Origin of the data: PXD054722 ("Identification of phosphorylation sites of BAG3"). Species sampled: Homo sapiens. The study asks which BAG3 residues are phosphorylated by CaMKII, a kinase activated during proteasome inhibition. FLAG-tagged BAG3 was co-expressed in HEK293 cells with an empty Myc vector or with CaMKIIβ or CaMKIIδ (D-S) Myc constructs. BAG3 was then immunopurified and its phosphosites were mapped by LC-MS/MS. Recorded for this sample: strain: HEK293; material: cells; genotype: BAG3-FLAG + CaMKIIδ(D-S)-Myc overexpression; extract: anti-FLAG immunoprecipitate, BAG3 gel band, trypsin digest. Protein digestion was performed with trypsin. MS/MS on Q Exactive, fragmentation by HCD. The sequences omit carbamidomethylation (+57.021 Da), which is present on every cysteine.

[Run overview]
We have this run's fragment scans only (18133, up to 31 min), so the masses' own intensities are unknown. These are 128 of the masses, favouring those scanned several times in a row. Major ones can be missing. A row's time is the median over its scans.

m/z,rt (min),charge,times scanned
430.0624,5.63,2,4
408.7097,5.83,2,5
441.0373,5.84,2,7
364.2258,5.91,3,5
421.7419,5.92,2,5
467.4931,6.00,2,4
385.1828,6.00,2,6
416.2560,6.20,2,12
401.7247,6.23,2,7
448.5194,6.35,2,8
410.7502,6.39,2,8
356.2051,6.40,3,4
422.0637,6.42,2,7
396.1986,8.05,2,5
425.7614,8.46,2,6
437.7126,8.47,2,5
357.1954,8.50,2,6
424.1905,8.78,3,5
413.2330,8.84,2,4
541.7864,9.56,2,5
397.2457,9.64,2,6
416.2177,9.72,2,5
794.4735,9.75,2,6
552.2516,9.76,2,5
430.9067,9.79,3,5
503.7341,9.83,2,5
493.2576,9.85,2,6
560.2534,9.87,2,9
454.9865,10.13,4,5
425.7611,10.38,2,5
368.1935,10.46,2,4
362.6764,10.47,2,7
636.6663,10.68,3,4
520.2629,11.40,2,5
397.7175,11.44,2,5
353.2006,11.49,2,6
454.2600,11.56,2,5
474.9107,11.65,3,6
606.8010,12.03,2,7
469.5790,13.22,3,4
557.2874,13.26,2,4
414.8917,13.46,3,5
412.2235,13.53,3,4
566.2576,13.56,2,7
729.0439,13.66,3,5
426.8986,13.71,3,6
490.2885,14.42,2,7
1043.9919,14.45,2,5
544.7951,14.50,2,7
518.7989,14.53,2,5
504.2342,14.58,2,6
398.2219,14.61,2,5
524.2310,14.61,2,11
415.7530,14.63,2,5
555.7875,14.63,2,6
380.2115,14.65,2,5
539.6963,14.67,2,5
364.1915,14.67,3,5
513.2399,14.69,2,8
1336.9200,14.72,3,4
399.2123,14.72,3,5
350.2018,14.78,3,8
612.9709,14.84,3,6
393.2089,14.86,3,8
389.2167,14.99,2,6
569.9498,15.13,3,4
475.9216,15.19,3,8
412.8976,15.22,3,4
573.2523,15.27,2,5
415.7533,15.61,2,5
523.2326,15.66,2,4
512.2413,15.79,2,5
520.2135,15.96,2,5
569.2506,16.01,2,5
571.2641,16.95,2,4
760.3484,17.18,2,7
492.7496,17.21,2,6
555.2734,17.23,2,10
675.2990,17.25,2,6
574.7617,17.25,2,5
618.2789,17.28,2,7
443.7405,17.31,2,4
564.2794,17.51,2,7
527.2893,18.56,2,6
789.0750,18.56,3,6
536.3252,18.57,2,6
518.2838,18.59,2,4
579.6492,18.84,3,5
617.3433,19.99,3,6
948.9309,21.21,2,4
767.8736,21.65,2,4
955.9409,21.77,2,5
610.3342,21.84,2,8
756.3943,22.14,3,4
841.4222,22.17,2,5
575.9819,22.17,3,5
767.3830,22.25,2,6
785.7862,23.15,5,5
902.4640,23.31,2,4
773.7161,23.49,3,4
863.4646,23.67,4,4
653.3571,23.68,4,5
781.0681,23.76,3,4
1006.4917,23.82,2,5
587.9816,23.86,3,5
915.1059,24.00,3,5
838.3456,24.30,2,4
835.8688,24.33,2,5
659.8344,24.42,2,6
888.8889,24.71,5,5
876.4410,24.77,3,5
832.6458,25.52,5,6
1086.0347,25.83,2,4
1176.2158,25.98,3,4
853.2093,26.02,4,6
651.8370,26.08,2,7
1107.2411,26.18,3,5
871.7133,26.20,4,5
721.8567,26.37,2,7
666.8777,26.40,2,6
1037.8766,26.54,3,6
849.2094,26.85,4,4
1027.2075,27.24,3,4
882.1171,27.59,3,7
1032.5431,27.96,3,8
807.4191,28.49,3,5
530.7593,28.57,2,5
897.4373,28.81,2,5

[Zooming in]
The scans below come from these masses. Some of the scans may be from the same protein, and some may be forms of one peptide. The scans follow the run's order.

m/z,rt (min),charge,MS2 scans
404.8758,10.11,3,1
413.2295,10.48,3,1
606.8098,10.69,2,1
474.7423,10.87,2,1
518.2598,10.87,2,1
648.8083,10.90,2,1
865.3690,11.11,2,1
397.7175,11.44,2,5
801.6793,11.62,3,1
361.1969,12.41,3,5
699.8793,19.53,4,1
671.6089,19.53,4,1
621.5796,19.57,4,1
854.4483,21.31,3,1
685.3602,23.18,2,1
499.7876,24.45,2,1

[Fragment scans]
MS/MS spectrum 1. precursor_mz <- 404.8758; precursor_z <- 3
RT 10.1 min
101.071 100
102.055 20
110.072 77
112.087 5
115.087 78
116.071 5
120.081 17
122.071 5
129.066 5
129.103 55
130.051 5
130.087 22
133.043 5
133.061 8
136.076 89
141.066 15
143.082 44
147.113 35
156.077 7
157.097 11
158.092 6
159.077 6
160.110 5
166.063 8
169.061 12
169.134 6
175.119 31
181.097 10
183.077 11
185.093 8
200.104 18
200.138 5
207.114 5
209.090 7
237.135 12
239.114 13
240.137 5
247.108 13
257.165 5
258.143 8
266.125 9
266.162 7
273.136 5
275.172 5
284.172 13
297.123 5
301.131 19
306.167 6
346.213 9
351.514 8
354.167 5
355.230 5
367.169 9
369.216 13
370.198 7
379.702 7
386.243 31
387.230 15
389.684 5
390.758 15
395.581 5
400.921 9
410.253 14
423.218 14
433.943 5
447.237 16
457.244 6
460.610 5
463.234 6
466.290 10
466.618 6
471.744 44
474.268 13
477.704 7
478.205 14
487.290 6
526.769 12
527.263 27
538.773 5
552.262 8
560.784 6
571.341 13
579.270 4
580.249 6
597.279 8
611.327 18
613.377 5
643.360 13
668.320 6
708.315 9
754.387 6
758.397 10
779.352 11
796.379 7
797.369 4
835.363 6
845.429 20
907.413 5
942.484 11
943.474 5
Fragment matches: 147.113 is y1 | 275.172 is y2 | 346.213 is y3 | 474.268 is y4 | 611.327 is y5 | 306.167 is y5^2 | 758.397 is y6 | 379.702 is y6^2 | 845.429 is y7 | 423.218 is y7^2 | 942.484 is y8 | 471.744 is y8^2 | 143.082 is b2 | 129.103 is y1-H2O | 130.087 is y1-NH3 | 258.143 is y2-NH3 | 457.244 is y4-NH3 | 463.234 is y8-NH3^2 | 526.769 is y9-H2O^2 | 527.263 is y9-NH3^2 | 115.087 is a2 | 597.279 is PSFHQ internal | 668.320 is PSFHQA internal | 101.071 is imm Q | 110.072 is imm H | 120.081 is imm F
Rank 1: AAQPSFHQAQK
Confidence in the match: confident
From: BAG family molecular chaperone regulator 3 (BAG3, O95817)

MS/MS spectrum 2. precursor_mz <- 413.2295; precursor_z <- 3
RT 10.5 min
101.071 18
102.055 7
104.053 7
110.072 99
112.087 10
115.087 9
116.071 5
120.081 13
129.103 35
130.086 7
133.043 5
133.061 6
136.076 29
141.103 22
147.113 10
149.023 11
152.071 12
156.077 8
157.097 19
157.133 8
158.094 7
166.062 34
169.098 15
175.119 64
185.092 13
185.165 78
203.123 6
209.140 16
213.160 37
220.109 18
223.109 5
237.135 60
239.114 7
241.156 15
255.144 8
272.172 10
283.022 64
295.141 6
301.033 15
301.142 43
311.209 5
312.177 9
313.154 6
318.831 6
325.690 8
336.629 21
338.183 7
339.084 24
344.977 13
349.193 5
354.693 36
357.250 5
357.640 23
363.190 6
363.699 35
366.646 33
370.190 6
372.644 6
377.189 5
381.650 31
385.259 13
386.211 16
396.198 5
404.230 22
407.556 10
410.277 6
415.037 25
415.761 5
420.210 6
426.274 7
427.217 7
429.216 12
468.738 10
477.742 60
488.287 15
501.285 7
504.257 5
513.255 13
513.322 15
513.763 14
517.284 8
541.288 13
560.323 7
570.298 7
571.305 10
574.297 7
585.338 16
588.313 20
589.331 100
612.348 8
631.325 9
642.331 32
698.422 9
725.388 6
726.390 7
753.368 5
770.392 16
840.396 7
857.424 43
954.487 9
Fragment matches: 175.119 is y1 | 272.172 is y2 | 385.259 is y3 | 513.322 is y4 | 325.690 is y5^2 | 541.288 is y10^2 | 501.285 is b5 | 588.313 is b6 | 363.190 is b7^2 | 427.217 is b8^2 | 158.094 is y1-NH3 | 255.144 is y2-NH3 | 570.298 is b6-H2O | 407.556 is prec-NH3^3 | 101.071 is imm Q | 110.072 is imm H | 112.087 is imm R-NH3
Rank 1: RSSLGSHQLPR
Confidence in the match: fairly confident
From: BAG family molecular chaperone regulator 3 (BAG3, O95817)

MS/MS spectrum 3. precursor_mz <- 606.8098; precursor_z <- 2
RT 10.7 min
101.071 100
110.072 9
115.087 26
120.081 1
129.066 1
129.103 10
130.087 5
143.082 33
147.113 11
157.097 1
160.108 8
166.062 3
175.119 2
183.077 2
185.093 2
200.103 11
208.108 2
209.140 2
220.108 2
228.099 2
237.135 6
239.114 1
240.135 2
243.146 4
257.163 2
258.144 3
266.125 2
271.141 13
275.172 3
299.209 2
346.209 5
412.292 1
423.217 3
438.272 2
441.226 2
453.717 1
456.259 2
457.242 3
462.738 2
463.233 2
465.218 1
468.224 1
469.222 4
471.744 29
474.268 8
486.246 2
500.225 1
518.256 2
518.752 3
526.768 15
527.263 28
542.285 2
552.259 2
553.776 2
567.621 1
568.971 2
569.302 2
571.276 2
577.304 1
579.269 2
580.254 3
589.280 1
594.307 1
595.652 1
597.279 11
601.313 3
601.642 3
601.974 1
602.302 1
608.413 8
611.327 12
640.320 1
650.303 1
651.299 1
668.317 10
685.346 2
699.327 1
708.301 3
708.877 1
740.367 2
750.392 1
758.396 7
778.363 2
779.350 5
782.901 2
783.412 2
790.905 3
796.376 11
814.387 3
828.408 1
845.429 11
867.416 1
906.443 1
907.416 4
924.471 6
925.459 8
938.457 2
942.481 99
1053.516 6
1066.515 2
The same neutral mass as scan 1, in a different charge state. Recurring here: that scan's y3, y4, y5, y6, y7, y7^2, y8 and y8^2.
Fragment matches: 147.113 is y1 | 275.172 is y2 | 346.209 is y3 | 474.268 is y4 | 611.327 is y5 | 758.396 is y6 | 845.429 is y7 | 423.217 is y7^2 | 942.481 is y8 | 471.744 is y8^2 | 143.082 is b2 | 271.141 is b3 | 867.416 is b8 | 938.457 is b9 | 1066.515 is b10 | 129.103 is y1-H2O | 130.087 is y1-NH3 | 257.163 is y2-H2O | 258.144 is y2-NH3 | 456.259 is y4-H2O | 457.242 is y4-NH3 | 594.307 is y5-NH3 | 828.408 is y7-NH3 | 924.471 is y8-H2O | 925.459 is y8-NH3 | 462.738 is y8-H2O^2 | 463.233 is y8-NH3^2 | 1053.516 is y9-NH3 | 526.768 is y9-H2O^2 | 527.263 is y9-NH3^2 | 115.087 is a2 | 243.146 is a3 | 157.097 is PS-CO internal | 185.093 is PS internal | 200.103 is AQ internal | 266.125 is HQ internal | 465.218 is HQAQ internal | 469.222 is PSFH internal | 500.225 is SFHQ internal | 597.279 is PSFHQ internal | 668.317 is PSFHQA internal | 101.071 is imm Q | 110.072 is imm H | 120.081 is imm F
Rank 1: AAQPSFHQAQK
Confidence in the match: confident
From: BAG family molecular chaperone regulator 3 (BAG3, O95817)

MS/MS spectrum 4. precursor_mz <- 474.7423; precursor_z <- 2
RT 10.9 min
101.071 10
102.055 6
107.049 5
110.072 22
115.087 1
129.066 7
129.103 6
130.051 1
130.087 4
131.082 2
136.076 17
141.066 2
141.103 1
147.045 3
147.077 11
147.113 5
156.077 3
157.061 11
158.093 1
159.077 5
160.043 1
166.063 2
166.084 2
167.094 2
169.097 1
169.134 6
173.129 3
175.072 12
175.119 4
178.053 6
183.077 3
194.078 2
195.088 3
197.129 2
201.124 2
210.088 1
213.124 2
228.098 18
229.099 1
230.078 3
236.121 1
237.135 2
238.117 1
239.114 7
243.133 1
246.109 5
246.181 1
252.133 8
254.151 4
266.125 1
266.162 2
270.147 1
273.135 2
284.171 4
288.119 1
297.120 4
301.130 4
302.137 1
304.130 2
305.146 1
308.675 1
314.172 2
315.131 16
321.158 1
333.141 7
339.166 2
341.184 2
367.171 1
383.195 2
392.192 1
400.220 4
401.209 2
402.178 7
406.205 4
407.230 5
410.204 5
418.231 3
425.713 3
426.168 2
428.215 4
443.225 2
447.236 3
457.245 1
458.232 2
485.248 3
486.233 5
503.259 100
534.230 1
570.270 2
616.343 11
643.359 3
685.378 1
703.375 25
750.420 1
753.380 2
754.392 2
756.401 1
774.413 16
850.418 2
Fragment matches: 175.119 is y1 | 406.205 is y4 | 503.259 is y5 | 252.133 is y5^2 | 616.343 is y6 | 308.675 is y6^2 | 703.375 is y7 | 774.413 is y8 | 175.072 is b2 | 246.109 is b3 | 333.141 is b4 | 158.093 is y1-NH3 | 485.248 is y5-H2O | 486.233 is y5-NH3 | 756.401 is y8-H2O | 157.061 is b2-H2O | 228.098 is b3-H2O | 315.131 is b4-H2O | 428.215 is b5-H2O | 147.077 is a2 | 305.146 is a4 | 131.082 is SA-CO internal | 141.066 is SA-H2O internal | 159.077 is SA internal | 173.129 is SL-CO internal | 201.124 is SL internal | 229.099 is b3-H2O iso1
Rank 1: SSASLPSSGR
Confidence in the match: confident
From: BAG family molecular chaperone regulator 3 (BAG3, O95817)

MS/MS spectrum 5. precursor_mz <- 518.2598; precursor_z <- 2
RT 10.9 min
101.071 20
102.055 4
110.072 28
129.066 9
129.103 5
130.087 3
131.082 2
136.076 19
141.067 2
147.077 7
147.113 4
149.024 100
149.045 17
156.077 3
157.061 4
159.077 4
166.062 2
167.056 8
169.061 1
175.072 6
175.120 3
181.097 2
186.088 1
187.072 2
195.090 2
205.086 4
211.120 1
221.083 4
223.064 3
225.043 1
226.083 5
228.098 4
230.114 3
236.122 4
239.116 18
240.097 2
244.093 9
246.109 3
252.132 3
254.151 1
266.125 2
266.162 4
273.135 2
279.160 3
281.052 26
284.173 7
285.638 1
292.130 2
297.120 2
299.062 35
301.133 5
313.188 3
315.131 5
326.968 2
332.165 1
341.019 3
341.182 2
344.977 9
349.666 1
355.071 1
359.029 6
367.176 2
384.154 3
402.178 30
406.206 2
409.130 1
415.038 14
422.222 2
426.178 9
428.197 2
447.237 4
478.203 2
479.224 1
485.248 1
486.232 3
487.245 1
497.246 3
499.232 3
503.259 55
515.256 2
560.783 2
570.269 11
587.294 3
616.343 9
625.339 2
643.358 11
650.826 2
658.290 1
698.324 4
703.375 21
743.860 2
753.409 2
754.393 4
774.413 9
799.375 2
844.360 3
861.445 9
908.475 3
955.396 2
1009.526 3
Compared with scan 4, this peptide measures about 87.04 Da heavier. Recurring here: scan 4's b2, y1, y4, y5, y5^2, y6, y7 and y8.
Fragment matches: 175.120 is y1 | 406.206 is y4 | 503.259 is y5 | 252.132 is y5^2 | 616.343 is y6 | 703.375 is y7 | 774.413 is y8 | 861.445 is y9 | 175.072 is b2 | 485.248 is y5-H2O | 486.232 is y5-NH3 | 422.222 is y9-H2O^2 | 157.061 is b2-H2O | 244.093 is b3-H2O | 315.131 is b4-H2O | 147.077 is a2 | 228.098 is SSA-H2O internal | 246.109 is SSA internal
Rank 1: SSSASLPSSGR
Confidence in the match: confident
From: BAG family molecular chaperone regulator 3 (BAG3, O95817)

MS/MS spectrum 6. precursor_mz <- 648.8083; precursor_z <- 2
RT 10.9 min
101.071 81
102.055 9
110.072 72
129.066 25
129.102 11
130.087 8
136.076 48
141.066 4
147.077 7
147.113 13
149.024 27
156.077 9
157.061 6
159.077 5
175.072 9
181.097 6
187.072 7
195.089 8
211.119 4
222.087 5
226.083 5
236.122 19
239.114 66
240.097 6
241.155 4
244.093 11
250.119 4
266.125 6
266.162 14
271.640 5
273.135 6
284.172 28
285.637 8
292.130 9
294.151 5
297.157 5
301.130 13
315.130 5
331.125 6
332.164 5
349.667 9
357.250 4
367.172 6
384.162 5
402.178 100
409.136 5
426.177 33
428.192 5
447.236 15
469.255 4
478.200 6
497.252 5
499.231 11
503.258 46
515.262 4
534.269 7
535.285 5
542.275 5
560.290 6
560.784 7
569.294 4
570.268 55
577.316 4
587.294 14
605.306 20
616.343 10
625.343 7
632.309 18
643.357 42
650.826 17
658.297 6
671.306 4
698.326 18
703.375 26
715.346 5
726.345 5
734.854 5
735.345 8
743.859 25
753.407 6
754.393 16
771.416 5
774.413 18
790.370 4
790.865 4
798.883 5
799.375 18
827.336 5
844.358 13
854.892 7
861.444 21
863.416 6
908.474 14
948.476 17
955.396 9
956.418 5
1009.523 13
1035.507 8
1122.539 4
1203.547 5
Against scan 5, this peptide measures about 261.10 Da heavier. Shared peaks include that scan's b2, y5, y6, y7, y8 and y9.
Fragment matches: 503.258 is y5 | 616.343 is y6 | 703.375 is y7 | 774.413 is y8 | 861.444 is y9 | 948.476 is y10 | 1035.507 is y11 | 1122.539 is y12 | 175.072 is b2 | 157.061 is b2-H2O | 244.093 is b3-H2O | 331.125 is b4-H2O | 147.077 is a2
Rank 1: SSSSSSASLPSSGR
Confidence in the match: fairly confident
From: BAG family molecular chaperone regulator 3 (BAG3, O95817)

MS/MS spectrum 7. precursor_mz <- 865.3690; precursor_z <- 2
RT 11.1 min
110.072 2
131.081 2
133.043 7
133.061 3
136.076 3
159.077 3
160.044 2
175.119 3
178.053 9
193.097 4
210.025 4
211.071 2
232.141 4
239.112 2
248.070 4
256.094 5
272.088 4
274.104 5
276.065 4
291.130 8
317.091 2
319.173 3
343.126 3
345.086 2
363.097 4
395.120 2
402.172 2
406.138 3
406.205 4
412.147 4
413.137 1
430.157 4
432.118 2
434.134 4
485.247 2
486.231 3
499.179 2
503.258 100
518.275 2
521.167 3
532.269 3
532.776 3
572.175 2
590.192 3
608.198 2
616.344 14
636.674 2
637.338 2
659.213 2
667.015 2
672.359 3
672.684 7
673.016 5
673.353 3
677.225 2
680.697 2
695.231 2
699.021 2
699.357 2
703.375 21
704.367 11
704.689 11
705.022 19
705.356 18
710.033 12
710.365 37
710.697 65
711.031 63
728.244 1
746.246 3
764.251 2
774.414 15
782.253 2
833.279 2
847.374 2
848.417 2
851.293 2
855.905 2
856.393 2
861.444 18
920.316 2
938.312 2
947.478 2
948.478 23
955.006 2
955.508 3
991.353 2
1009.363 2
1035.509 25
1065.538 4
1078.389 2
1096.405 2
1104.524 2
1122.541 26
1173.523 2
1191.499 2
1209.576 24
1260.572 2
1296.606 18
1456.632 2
Compared with scan 6, the neutral mass is about 433.12 Da heavier. Shared peaks include that scan's y5, y6, y7, y8, y9, y10, y11 and y12. Shifted by that mass: that scan's b2 to 608.198 (b6 here).
Fragment matches: 175.119 is y1 | 232.141 is y2 | 319.173 is y3 | 406.205 is y4 | 503.258 is y5 | 616.344 is y6 | 703.375 is y7 | 774.414 is y8 | 861.444 is y9 | 948.478 is y10 | 1035.509 is y11 | 1122.541 is y12 | 1209.576 is y13 | 1296.606 is y14 | 1456.632 is y15 | 159.077 is b2 | 274.104 is b3 | 434.134 is b4 | 521.167 is b5 | 608.198 is b6 | 695.231 is b7 | 485.247 is y5-H2O | 486.231 is y5-NH3 | 1104.524 is y12-H2O | 256.094 is b3-H2O | 590.192 is b6-H2O | 677.225 is b7-H2O | 764.251 is b8-H2O | 851.293 is b9-H2O | 938.312 is b10-H2O | 1009.363 is b11-H2O | 131.081 is a2 | 406.138 is a4 | 248.070 is CS internal | 276.065 is DC internal | 345.086 is SDC-H2O internal | 363.097 is SDC internal | 133.043 is imm C(cam)
Rank 1: ASDCSSSSSSASLPSSGR
Confidence in the match: confident
From: BAG family molecular chaperone regulator 3 (BAG3, O95817)

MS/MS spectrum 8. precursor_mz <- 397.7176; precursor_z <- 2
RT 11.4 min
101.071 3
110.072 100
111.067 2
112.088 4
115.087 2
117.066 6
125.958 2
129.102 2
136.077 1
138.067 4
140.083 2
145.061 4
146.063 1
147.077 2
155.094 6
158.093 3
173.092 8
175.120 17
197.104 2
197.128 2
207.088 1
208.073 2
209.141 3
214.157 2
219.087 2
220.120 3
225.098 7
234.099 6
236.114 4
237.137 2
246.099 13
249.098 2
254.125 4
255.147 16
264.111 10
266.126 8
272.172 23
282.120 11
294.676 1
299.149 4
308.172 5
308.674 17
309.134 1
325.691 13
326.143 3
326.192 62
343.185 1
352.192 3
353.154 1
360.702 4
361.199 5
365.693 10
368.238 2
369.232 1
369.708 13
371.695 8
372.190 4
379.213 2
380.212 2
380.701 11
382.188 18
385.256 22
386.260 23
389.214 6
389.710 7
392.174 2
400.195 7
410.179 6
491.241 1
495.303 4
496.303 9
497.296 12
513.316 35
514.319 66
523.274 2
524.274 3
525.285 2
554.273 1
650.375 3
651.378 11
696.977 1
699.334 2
Against scan 2, this peptide measures about 443.25 Da lighter. The peaks in common include scan 2's y1, y2, y3, y4 and y5^2. Moved by the same mass: scan 2's b6 to 145.061 (b2 here).
Fragment matches: 175.120 is y1 | 272.172 is y2 | 385.256 is y3 | 513.316 is y4 | 650.375 is y5 | 325.691 is y5^2 | 145.061 is b2 | 282.120 is b3 | 410.179 is b4 | 158.093 is y1-NH3 | 255.147 is y2-NH3 | 495.303 is y4-H2O | 264.111 is b3-H2O | 117.066 is a2 | 254.125 is a3 | 382.188 is a4 | 101.071 is imm Q | 110.072 is imm H | 112.088 is imm R-NH3 | 146.063 is b2 iso1
Rank 1: GSHQLPR
Confidence in the match: fairly confident
From: BAG family molecular chaperone regulator 3 (BAG3, O95817)

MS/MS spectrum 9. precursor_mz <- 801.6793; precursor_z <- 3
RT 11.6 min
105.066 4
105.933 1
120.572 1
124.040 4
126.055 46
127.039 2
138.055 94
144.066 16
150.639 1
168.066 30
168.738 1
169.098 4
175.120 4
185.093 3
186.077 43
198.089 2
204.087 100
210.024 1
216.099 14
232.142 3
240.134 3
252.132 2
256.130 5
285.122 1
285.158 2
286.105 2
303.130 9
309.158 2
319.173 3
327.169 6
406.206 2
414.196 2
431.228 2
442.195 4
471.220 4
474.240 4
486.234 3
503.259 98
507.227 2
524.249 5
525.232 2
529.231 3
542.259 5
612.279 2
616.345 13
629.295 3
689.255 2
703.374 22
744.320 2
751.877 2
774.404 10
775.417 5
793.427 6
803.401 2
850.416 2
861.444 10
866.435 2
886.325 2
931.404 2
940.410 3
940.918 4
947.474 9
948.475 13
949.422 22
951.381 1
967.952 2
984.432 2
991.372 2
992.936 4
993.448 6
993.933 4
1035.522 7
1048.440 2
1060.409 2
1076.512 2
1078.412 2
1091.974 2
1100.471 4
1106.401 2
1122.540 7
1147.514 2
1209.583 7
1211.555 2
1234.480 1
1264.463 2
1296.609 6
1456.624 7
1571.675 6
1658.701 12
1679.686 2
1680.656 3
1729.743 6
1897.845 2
Fragment matches: 175.120 is y1 | 232.142 is y2 | 319.173 is y3 | 406.206 is y4 | 503.259 is y5 | 252.132 is y5^2 | 616.345 is y6 | 703.374 is y7 | 774.404 is y8 | 861.444 is y9 | 431.228 is y9^2 | 948.475 is y10 | 1035.522 is y11 | 1122.540 is y12 | 1209.583 is y13 | 1296.609 is y14 | 1456.624 is y15 | 1571.675 is y16 | 1658.701 is y17 | 1729.743 is y18 | 1897.845 is y20 | 949.422 is y20^2 | 992.936 is y21^2 | 216.099 is b2 | 303.130 is b3 | 471.220 is b5 | 542.259 is b6 | 629.295 is b7 | 744.320 is b8 | 991.372 is b10 | 1078.412 is b11 | 486.234 is y5-NH3 | 940.410 is y20-H2O^2 | 940.918 is y20-NH3^2 | 984.432 is y21-NH3^2 | 1048.440 is y22-NH3^2 | 198.089 is b2-H2O | 285.122 is b3-H2O | 286.105 is b3-NH3 | 524.249 is b6-H2O | 525.232 is b6-NH3 | 886.325 is b9-H2O | 1060.409 is b11-H2O | 1234.480 is b13-H2O | 1679.686 is b18-H2O | 1680.656 is b18-NH3 | 138.055 is HexNAc fragment | 144.066 is HexNAc fragment | 168.066 is HexNAc-2H2O | 186.077 is HexNAc-H2O | 204.087 is HexNAc | 1100.471 is Y0^2 | 169.098 is PA internal | 185.093 is SP internal | 240.134 is PAA internal | 256.130 is SPA internal | 327.169 is SPAA internal | 442.195 is PAASD internal
Rank 1: SQSPAASDCSSSSSSASLPSSGR with O-linked sugar of composition HexNAc1 (+203.079 Da) (unlocalised)
Confidence in the match: fairly confident
From: BAG family molecular chaperone regulator 3 (BAG3, O95817)

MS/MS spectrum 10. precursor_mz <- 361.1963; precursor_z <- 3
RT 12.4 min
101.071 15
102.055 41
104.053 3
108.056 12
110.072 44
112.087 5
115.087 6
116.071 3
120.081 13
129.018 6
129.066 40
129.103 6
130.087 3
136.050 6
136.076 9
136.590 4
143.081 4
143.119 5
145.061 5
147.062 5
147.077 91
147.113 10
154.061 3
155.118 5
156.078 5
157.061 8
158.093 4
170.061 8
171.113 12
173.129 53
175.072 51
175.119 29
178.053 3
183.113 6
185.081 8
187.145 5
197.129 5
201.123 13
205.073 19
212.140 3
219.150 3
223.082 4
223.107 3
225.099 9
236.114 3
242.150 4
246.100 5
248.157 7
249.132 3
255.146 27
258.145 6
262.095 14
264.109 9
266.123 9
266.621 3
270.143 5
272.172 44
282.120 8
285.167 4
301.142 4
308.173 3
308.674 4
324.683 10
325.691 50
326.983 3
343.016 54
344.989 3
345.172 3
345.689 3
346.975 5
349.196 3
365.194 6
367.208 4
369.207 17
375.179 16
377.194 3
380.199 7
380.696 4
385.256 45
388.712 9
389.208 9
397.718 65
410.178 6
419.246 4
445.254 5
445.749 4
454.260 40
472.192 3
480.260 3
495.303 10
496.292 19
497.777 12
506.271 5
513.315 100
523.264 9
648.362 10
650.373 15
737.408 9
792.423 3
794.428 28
Against scan 2, this peptide measures about 156.10 Da lighter. Recurring here: that scan's y1, y2, y3, y4 and y5^2.
Fragment matches: 175.119 is y1 | 272.172 is y2 | 136.590 is y2^2 | 385.256 is y3 | 513.315 is y4 | 650.373 is y5 | 325.691 is y5^2 | 737.408 is y6 | 369.207 is y6^2 | 794.428 is y7 | 397.718 is y7^2 | 454.260 is y8^2 | 497.777 is y9^2 | 175.072 is b2 | 158.093 is y1-NH3 | 255.146 is y2-NH3 | 495.303 is y4-H2O | 496.292 is y4-NH3 | 388.712 is y7-H2O^2 | 389.208 is y7-NH3^2 | 445.254 is y8-H2O^2 | 445.749 is y8-NH3^2 | 157.061 is b2-H2O | 270.143 is b3-H2O | 147.077 is a2 | 143.119 is LG-CO internal | 145.061 is GS internal | 171.113 is LG internal | 173.129 is SL-CO internal | 183.113 is SL-H2O internal | 201.123 is SL internal | 225.099 is SH internal | 242.150 is QL internal | 258.145 is SLG internal | 264.109 is GSH-H2O internal | 266.123 is HQ internal | 282.120 is GSH internal | 410.178 is GSHQ internal | 101.071 is imm Q | 110.072 is imm H | 112.087 is imm R-NH3
Rank 1: SSLGSHQLPR
Confidence in the match: confident
From: BAG family molecular chaperone regulator 3 (BAG3, O95817)

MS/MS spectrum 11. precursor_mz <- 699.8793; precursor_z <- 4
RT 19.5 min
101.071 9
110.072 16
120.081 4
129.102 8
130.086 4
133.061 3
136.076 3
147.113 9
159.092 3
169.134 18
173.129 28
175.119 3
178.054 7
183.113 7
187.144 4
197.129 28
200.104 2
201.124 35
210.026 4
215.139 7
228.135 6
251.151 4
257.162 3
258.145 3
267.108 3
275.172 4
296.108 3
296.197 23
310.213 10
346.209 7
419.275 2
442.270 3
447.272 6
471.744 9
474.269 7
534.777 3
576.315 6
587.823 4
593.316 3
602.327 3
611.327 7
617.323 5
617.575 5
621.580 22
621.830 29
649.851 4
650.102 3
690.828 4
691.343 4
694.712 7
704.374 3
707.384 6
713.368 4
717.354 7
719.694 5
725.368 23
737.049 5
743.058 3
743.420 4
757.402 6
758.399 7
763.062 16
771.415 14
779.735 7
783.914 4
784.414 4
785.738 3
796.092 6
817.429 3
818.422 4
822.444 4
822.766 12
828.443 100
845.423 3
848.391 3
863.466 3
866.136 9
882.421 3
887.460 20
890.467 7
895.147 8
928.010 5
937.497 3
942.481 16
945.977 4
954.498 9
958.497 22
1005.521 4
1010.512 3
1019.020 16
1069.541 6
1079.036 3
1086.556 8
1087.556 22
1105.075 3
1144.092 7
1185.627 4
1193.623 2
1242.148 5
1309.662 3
Compared with scan 1, the neutral mass is about 1583.88 Da heavier. Shared peaks include that scan's y2, y3, y4, y5, y6, y7, y8 and y8^2.
Fragment matches: 147.113 is y1 | 275.172 is y2 | 346.209 is y3 | 474.269 is y4 | 611.327 is y5 | 758.399 is y6 | 845.423 is y7 | 942.481 is y8 | 471.744 is y8^2 | 1309.662 is y12 | 783.914 is y14^2 | 890.467 is y16^2 | 954.498 is y17^2 | 1019.020 is y18^2 | 1087.556 is y19^2 | 725.368 is y19^3 | 1144.092 is y20^2 | 763.062 is y20^3 | 1193.623 is y21^2 | 796.092 is y21^3 | 1242.148 is y22^2 | 828.443 is y22^3 | 621.580 is y22^4 | 866.136 is y23^3 | 649.851 is y23^4 | 895.147 is y24^3 | 201.124 is b2 | 928.010 is b17^2 | 129.102 is y1-H2O | 130.086 is y1-NH3 | 257.162 is y2-H2O | 258.145 is y2-NH3 | 945.977 is y17-NH3^2 | 1010.512 is y18-NH3^2 | 1079.036 is y19-NH3^2 | 183.113 is b2-H2O | 296.197 is b3-H2O | 173.129 is a2 | 169.134 is PV-CO internal | 197.129 is PV internal | 200.104 is AQ internal | 251.151 is IH internal | 267.108 is HE internal | 310.213 is IPV internal | 447.272 is PVIH internal | 576.315 is PVIHE internal | 704.374 is PVIHEQ internal | 101.071 is imm Q | 110.072 is imm H | 120.081 is imm F | 621.830 is y22^4 iso1 | 650.102 is y23^4 iso1 | 784.414 is y14^2 iso1
Rank 1: ISIPVIHEQNVTRPAAQPSFHQAQK
Confidence in the match: confident
From: BAG family molecular chaperone regulator 3 (BAG3, O95817)

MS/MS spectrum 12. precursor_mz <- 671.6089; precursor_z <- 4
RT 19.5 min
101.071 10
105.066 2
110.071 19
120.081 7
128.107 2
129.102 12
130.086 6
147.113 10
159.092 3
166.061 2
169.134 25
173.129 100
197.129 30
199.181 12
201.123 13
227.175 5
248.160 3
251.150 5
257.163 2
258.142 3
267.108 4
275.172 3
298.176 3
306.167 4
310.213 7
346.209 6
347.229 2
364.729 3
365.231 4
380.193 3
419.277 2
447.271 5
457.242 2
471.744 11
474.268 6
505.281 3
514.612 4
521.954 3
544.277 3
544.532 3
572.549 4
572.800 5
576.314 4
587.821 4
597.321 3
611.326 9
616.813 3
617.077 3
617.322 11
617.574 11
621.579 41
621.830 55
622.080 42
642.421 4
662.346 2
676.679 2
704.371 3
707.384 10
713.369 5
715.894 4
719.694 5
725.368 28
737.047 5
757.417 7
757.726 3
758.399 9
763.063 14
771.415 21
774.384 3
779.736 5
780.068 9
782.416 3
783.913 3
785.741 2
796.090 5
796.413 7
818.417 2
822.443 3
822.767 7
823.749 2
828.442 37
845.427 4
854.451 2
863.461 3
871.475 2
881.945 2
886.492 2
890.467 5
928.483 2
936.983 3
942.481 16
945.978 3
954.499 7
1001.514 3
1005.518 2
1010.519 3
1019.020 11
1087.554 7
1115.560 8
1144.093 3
Compared with scan 11, this peptide measures about 113.08 Da lighter. The peaks in common include that scan's y18^2, y19^2, y19^3, y20^2, y20^3, y21^3, y22^3 and y22^4. Moved by the same mass, divided by the ion's charge: that scan's b17^2 to 871.475 (b16^2 here).
Fragment matches: 147.113 is y1 | 275.172 is y2 | 346.209 is y3 | 474.268 is y4 | 611.326 is y5 | 306.167 is y5^2 | 758.399 is y6 | 845.427 is y7 | 942.481 is y8 | 471.744 is y8^2 | 783.913 is y14^2 | 890.467 is y16^2 | 954.499 is y17^2 | 1019.020 is y18^2 | 1087.554 is y19^2 | 725.368 is y19^3 | 1144.093 is y20^2 | 763.063 is y20^3 | 796.090 is y21^3 | 828.442 is y22^3 | 621.579 is y22^4 | 201.123 is b2 | 298.176 is b3 | 871.475 is b16^2 | 780.068 is b21^3 | 129.102 is y1-H2O | 130.086 is y1-NH3 | 257.163 is y2-H2O | 457.242 is y4-NH3 | 945.978 is y17-NH3^2 | 1001.514 is b9-NH3 | 173.129 is a2 | 169.134 is PV-CO internal | 197.129 is PV internal | 251.150 is IH internal | 267.108 is HE internal | 310.213 is IPV internal | 380.193 is IHE internal | 447.271 is PVIH internal | 576.314 is PVIHE internal | 704.371 is PVIHEQ internal | 101.071 is imm Q | 110.071 is imm H | 120.081 is imm F | 621.830 is y22^4 iso1 | 622.080 is y22^4 iso2
Rank 1: SIPVIHEQNVTRPAAQPSFHQAQK
Confidence in the match: confident
From: BAG family molecular chaperone regulator 3 (BAG3, O95817)

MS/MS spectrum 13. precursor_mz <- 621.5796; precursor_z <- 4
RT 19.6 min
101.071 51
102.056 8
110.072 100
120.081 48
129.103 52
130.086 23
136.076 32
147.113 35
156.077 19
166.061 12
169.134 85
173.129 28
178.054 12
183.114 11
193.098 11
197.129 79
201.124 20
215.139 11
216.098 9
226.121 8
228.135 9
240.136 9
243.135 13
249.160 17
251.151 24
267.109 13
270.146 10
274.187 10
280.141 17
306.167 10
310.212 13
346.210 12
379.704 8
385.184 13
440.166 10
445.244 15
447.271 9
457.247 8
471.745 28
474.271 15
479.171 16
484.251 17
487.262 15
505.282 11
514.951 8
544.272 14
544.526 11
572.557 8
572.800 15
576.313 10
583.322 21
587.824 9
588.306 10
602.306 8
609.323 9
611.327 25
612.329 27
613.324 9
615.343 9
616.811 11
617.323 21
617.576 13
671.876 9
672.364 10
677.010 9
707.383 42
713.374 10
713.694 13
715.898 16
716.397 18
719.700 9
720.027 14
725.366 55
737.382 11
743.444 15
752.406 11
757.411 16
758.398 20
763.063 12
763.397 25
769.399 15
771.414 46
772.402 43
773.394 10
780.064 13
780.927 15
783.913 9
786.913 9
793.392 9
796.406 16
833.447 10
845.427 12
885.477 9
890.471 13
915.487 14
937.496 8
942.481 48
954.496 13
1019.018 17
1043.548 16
Compared with scan 12, this peptide measures about 200.12 Da lighter. Shared peaks include that scan's y8, y8^2, y14^2, y16^2, y17^2, y18^2, y19^3 and y20^3. Shifted by that mass, divided by the ion's charge: that scan's b16^2 to 771.414 (b14^2 here), b21^3 to 713.374 (b19^3 here).
Fragment matches: 147.113 is y1 | 346.210 is y3 | 474.271 is y4 | 611.327 is y5 | 306.167 is y5^2 | 758.398 is y6 | 379.704 is y6^2 | 845.427 is y7 | 942.481 is y8 | 471.745 is y8^2 | 783.913 is y14^2 | 833.447 is y15^2 | 890.471 is y16^2 | 954.496 is y17^2 | 1019.018 is y18^2 | 725.366 is y19^3 | 763.063 is y20^3 | 197.129 is b2 | 310.212 is b3 | 447.271 is b4 | 576.313 is b5 | 587.824 is b10^2 | 671.876 is b12^2 | 707.383 is b13^2 | 771.414 is b14^2 | 713.374 is b19^3 | 129.103 is y1-H2O | 130.086 is y1-NH3 | 457.247 is y4-NH3 | 169.134 is a2 | 617.323 is prec-NH3^4 | 173.129 is VT-CO internal | 183.114 is VT-H2O internal | 201.124 is VT internal | 226.121 is QP internal | 240.136 is PAA internal | 251.151 is IH internal | 267.109 is HE internal | 101.071 is imm Q | 102.056 is imm E | 110.072 is imm H | 120.081 is imm F | 617.576 is prec-NH3^4 iso1 | 763.397 is y20^3 iso1
Rank 1: PVIHEQNVTRPAAQPSFHQAQK
Confidence in the match: confident
From: BAG family molecular chaperone regulator 3 (BAG3, O95817)

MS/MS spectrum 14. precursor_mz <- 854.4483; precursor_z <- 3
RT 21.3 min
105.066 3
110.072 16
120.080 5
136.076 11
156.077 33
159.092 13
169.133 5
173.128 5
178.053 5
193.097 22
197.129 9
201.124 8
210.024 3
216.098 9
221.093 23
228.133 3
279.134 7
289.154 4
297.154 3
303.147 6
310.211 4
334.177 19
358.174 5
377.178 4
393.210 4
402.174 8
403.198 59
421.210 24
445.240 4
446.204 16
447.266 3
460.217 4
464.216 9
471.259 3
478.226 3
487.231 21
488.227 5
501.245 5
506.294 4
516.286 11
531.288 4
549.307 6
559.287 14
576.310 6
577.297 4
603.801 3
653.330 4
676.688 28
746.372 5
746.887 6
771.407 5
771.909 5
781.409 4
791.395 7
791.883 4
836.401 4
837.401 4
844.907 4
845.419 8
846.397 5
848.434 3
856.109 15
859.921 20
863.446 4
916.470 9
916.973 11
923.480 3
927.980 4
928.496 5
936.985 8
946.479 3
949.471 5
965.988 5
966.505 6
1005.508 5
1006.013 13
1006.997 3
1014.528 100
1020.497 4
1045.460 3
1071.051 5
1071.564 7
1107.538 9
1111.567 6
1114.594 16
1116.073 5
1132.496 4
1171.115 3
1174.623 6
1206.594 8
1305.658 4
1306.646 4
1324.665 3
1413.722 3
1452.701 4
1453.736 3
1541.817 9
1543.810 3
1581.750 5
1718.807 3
Fragment matches: 156.077 is y1 | 303.147 is y2 | 487.231 is y4 | 1111.567 is y10 | 1324.665 is y12 | 1581.750 is y14 | 791.395 is y14^2 | 1718.807 is y15 | 859.921 is y15^2 | 916.470 is y16^2 | 965.988 is y17^2 | 1014.528 is y18^2 | 1071.051 is y19^2 | 1114.594 is y20^2 | 1171.115 is y21^2 | 221.093 is b2 | 334.177 is b3 | 421.210 is b4 | 836.401 is y8-H2O | 837.401 is y8-NH3 | 1306.646 is y12-H2O | 1005.508 is y18-H2O^2 | 1006.013 is y18-NH3^2 | 403.198 is b4-H2O | 516.286 is b5-H2O | 193.097 is a2 | 848.434 is prec-H2O^3 | 169.133 is PV-CO internal | 173.128 is IS-CO internal | 197.129 is PV internal | 201.124 is IS internal | 297.154 is AQP internal | 310.211 is IPV internal | 460.217 is QPSF internal | 110.072 is imm H | 120.080 is imm F | 136.076 is imm Y | 916.973 is y16^2 iso1
Rank 1: GYISIPVIHEQNVTRPAAQPSFH
Confidence in the match: confident
From: BAG family molecular chaperone regulator 3 (BAG3, O95817)

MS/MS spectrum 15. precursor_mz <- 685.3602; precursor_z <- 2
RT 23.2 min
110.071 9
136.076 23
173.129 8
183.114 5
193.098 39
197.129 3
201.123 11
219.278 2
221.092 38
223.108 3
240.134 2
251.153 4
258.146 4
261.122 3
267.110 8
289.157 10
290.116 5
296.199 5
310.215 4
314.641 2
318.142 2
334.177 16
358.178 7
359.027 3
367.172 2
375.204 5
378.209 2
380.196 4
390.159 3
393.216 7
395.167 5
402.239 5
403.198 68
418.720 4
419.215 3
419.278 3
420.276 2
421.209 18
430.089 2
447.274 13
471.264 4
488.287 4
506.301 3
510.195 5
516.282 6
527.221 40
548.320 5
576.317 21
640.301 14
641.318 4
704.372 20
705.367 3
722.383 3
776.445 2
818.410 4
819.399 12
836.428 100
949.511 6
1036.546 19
Against scan 14, this peptide measures about 1191.62 Da lighter. Recurring here: scan 14's b2, b3 and b4. Shifted by that mass, divided by the ion's charge: that scan's y18^2 to 418.720 (y7^2 here).
Fragment matches: 261.122 is y2 | 390.159 is y3 | 527.221 is y4 | 640.301 is y5 | 836.428 is y7 | 418.720 is y7^2 | 949.511 is y8 | 1036.546 is y9 | 221.092 is b2 | 334.177 is b3 | 421.209 is b4 | 510.195 is y4-NH3 | 818.410 is y7-H2O | 819.399 is y7-NH3 | 403.198 is b4-H2O | 516.282 is b5-H2O | 193.098 is a2 | 393.216 is a4 | 173.129 is IS-CO internal | 183.114 is IS-H2O internal | 197.129 is PV internal | 201.123 is IS internal | 251.153 is IH internal | 267.110 is HE internal | 310.215 is IPV internal | 380.196 is IHE internal | 395.167 is HEQ internal | 447.274 is PVIH internal | 576.317 is PVIHE internal | 704.372 is PVIHEQ internal | 110.071 is imm H | 136.076 is imm Y
Rank 1: GYISIPVIHEQN
Confidence in the match: confident
From: BAG family molecular chaperone regulator 3 (BAG3, O95817)

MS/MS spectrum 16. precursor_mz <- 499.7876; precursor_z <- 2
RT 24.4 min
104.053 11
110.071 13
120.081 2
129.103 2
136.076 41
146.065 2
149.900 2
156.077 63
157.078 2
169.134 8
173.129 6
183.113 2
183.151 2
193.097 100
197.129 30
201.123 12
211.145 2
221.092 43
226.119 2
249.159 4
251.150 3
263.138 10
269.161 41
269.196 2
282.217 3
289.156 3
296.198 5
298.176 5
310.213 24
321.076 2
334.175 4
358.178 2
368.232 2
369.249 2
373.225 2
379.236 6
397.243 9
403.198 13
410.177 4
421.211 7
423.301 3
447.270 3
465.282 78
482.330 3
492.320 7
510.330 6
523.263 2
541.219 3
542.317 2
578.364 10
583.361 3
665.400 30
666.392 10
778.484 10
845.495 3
Against scan 15, the neutral mass is about 371.15 Da lighter. Recurring here: scan 15's b2, b3 and b4. Shifted by that mass: that scan's y4 to 156.077 (y1 here), y5 to 269.161 (y2 here), y7 to 465.282 (y4 here), y8 to 578.364 (y5 here), y9 to 665.400 (y6 here).
Fragment matches: 156.077 is y1 | 269.161 is y2 | 368.232 is y3 | 465.282 is y4 | 578.364 is y5 | 665.400 is y6 | 778.484 is y7 | 221.092 is b2 | 334.175 is b3 | 421.211 is b4 | 251.150 is y2-H2O | 447.270 is y4-H2O | 403.198 is b4-H2O | 193.097 is a2 | 169.134 is PV-CO internal | 173.129 is IS-CO internal | 183.113 is IS-H2O internal | 183.151 is IP-CO internal | 197.129 is PV internal | 201.123 is IS internal | 211.145 is IP internal | 298.176 is SIP internal | 310.213 is IPV internal | 397.243 is SIPV internal | 110.071 is imm H | 136.076 is imm Y
Rank 1: GYISIPVIH
Confidence in the match: confident
From: BAG family molecular chaperone regulator 3 (BAG3, O95817)

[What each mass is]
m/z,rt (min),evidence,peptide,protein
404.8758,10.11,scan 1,AAQPSFHQAQK,BAG3
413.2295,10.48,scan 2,RSSLGSHQLPR,BAG3
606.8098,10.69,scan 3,AAQPSFHQAQK,BAG3
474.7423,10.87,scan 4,SSASLPSSGR,BAG3
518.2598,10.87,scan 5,SSSASLPSSGR,BAG3
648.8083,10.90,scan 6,SSSSSSASLPSSGR,BAG3
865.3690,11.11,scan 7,ASDCSSSSSSASLPSSGR,BAG3
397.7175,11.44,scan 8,GSHQLPR,BAG3
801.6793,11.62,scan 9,"SQSPAASDCSSSSSSASLPSSGR and O-linked sugar of composition HexNAc1 (+203.079 Da), position not fixed by the fragments",BAG3
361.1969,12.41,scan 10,SSLGSHQLPR,BAG3
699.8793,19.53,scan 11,ISIPVIHEQNVTRPAAQPSFHQAQK,BAG3
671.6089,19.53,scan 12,SIPVIHEQNVTRPAAQPSFHQAQK,BAG3
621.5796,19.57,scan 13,PVIHEQNVTRPAAQPSFHQAQK,BAG3
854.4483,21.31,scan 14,GYISIPVIHEQNVTRPAAQPSFH,BAG3
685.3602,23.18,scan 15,GYISIPVIHEQN,BAG3
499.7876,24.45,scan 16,GYISIPVIH,BAG3

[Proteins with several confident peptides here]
- Scans 1, 2, 3, 4, 5, 6, 7, 8, 9, 10, 11, 12, 13, 14, 15 and 16: 15 peptides of BAG family molecular chaperone regulator 3 (BAG3, O95817). These scans cover residues 171-230 of its 575 residues.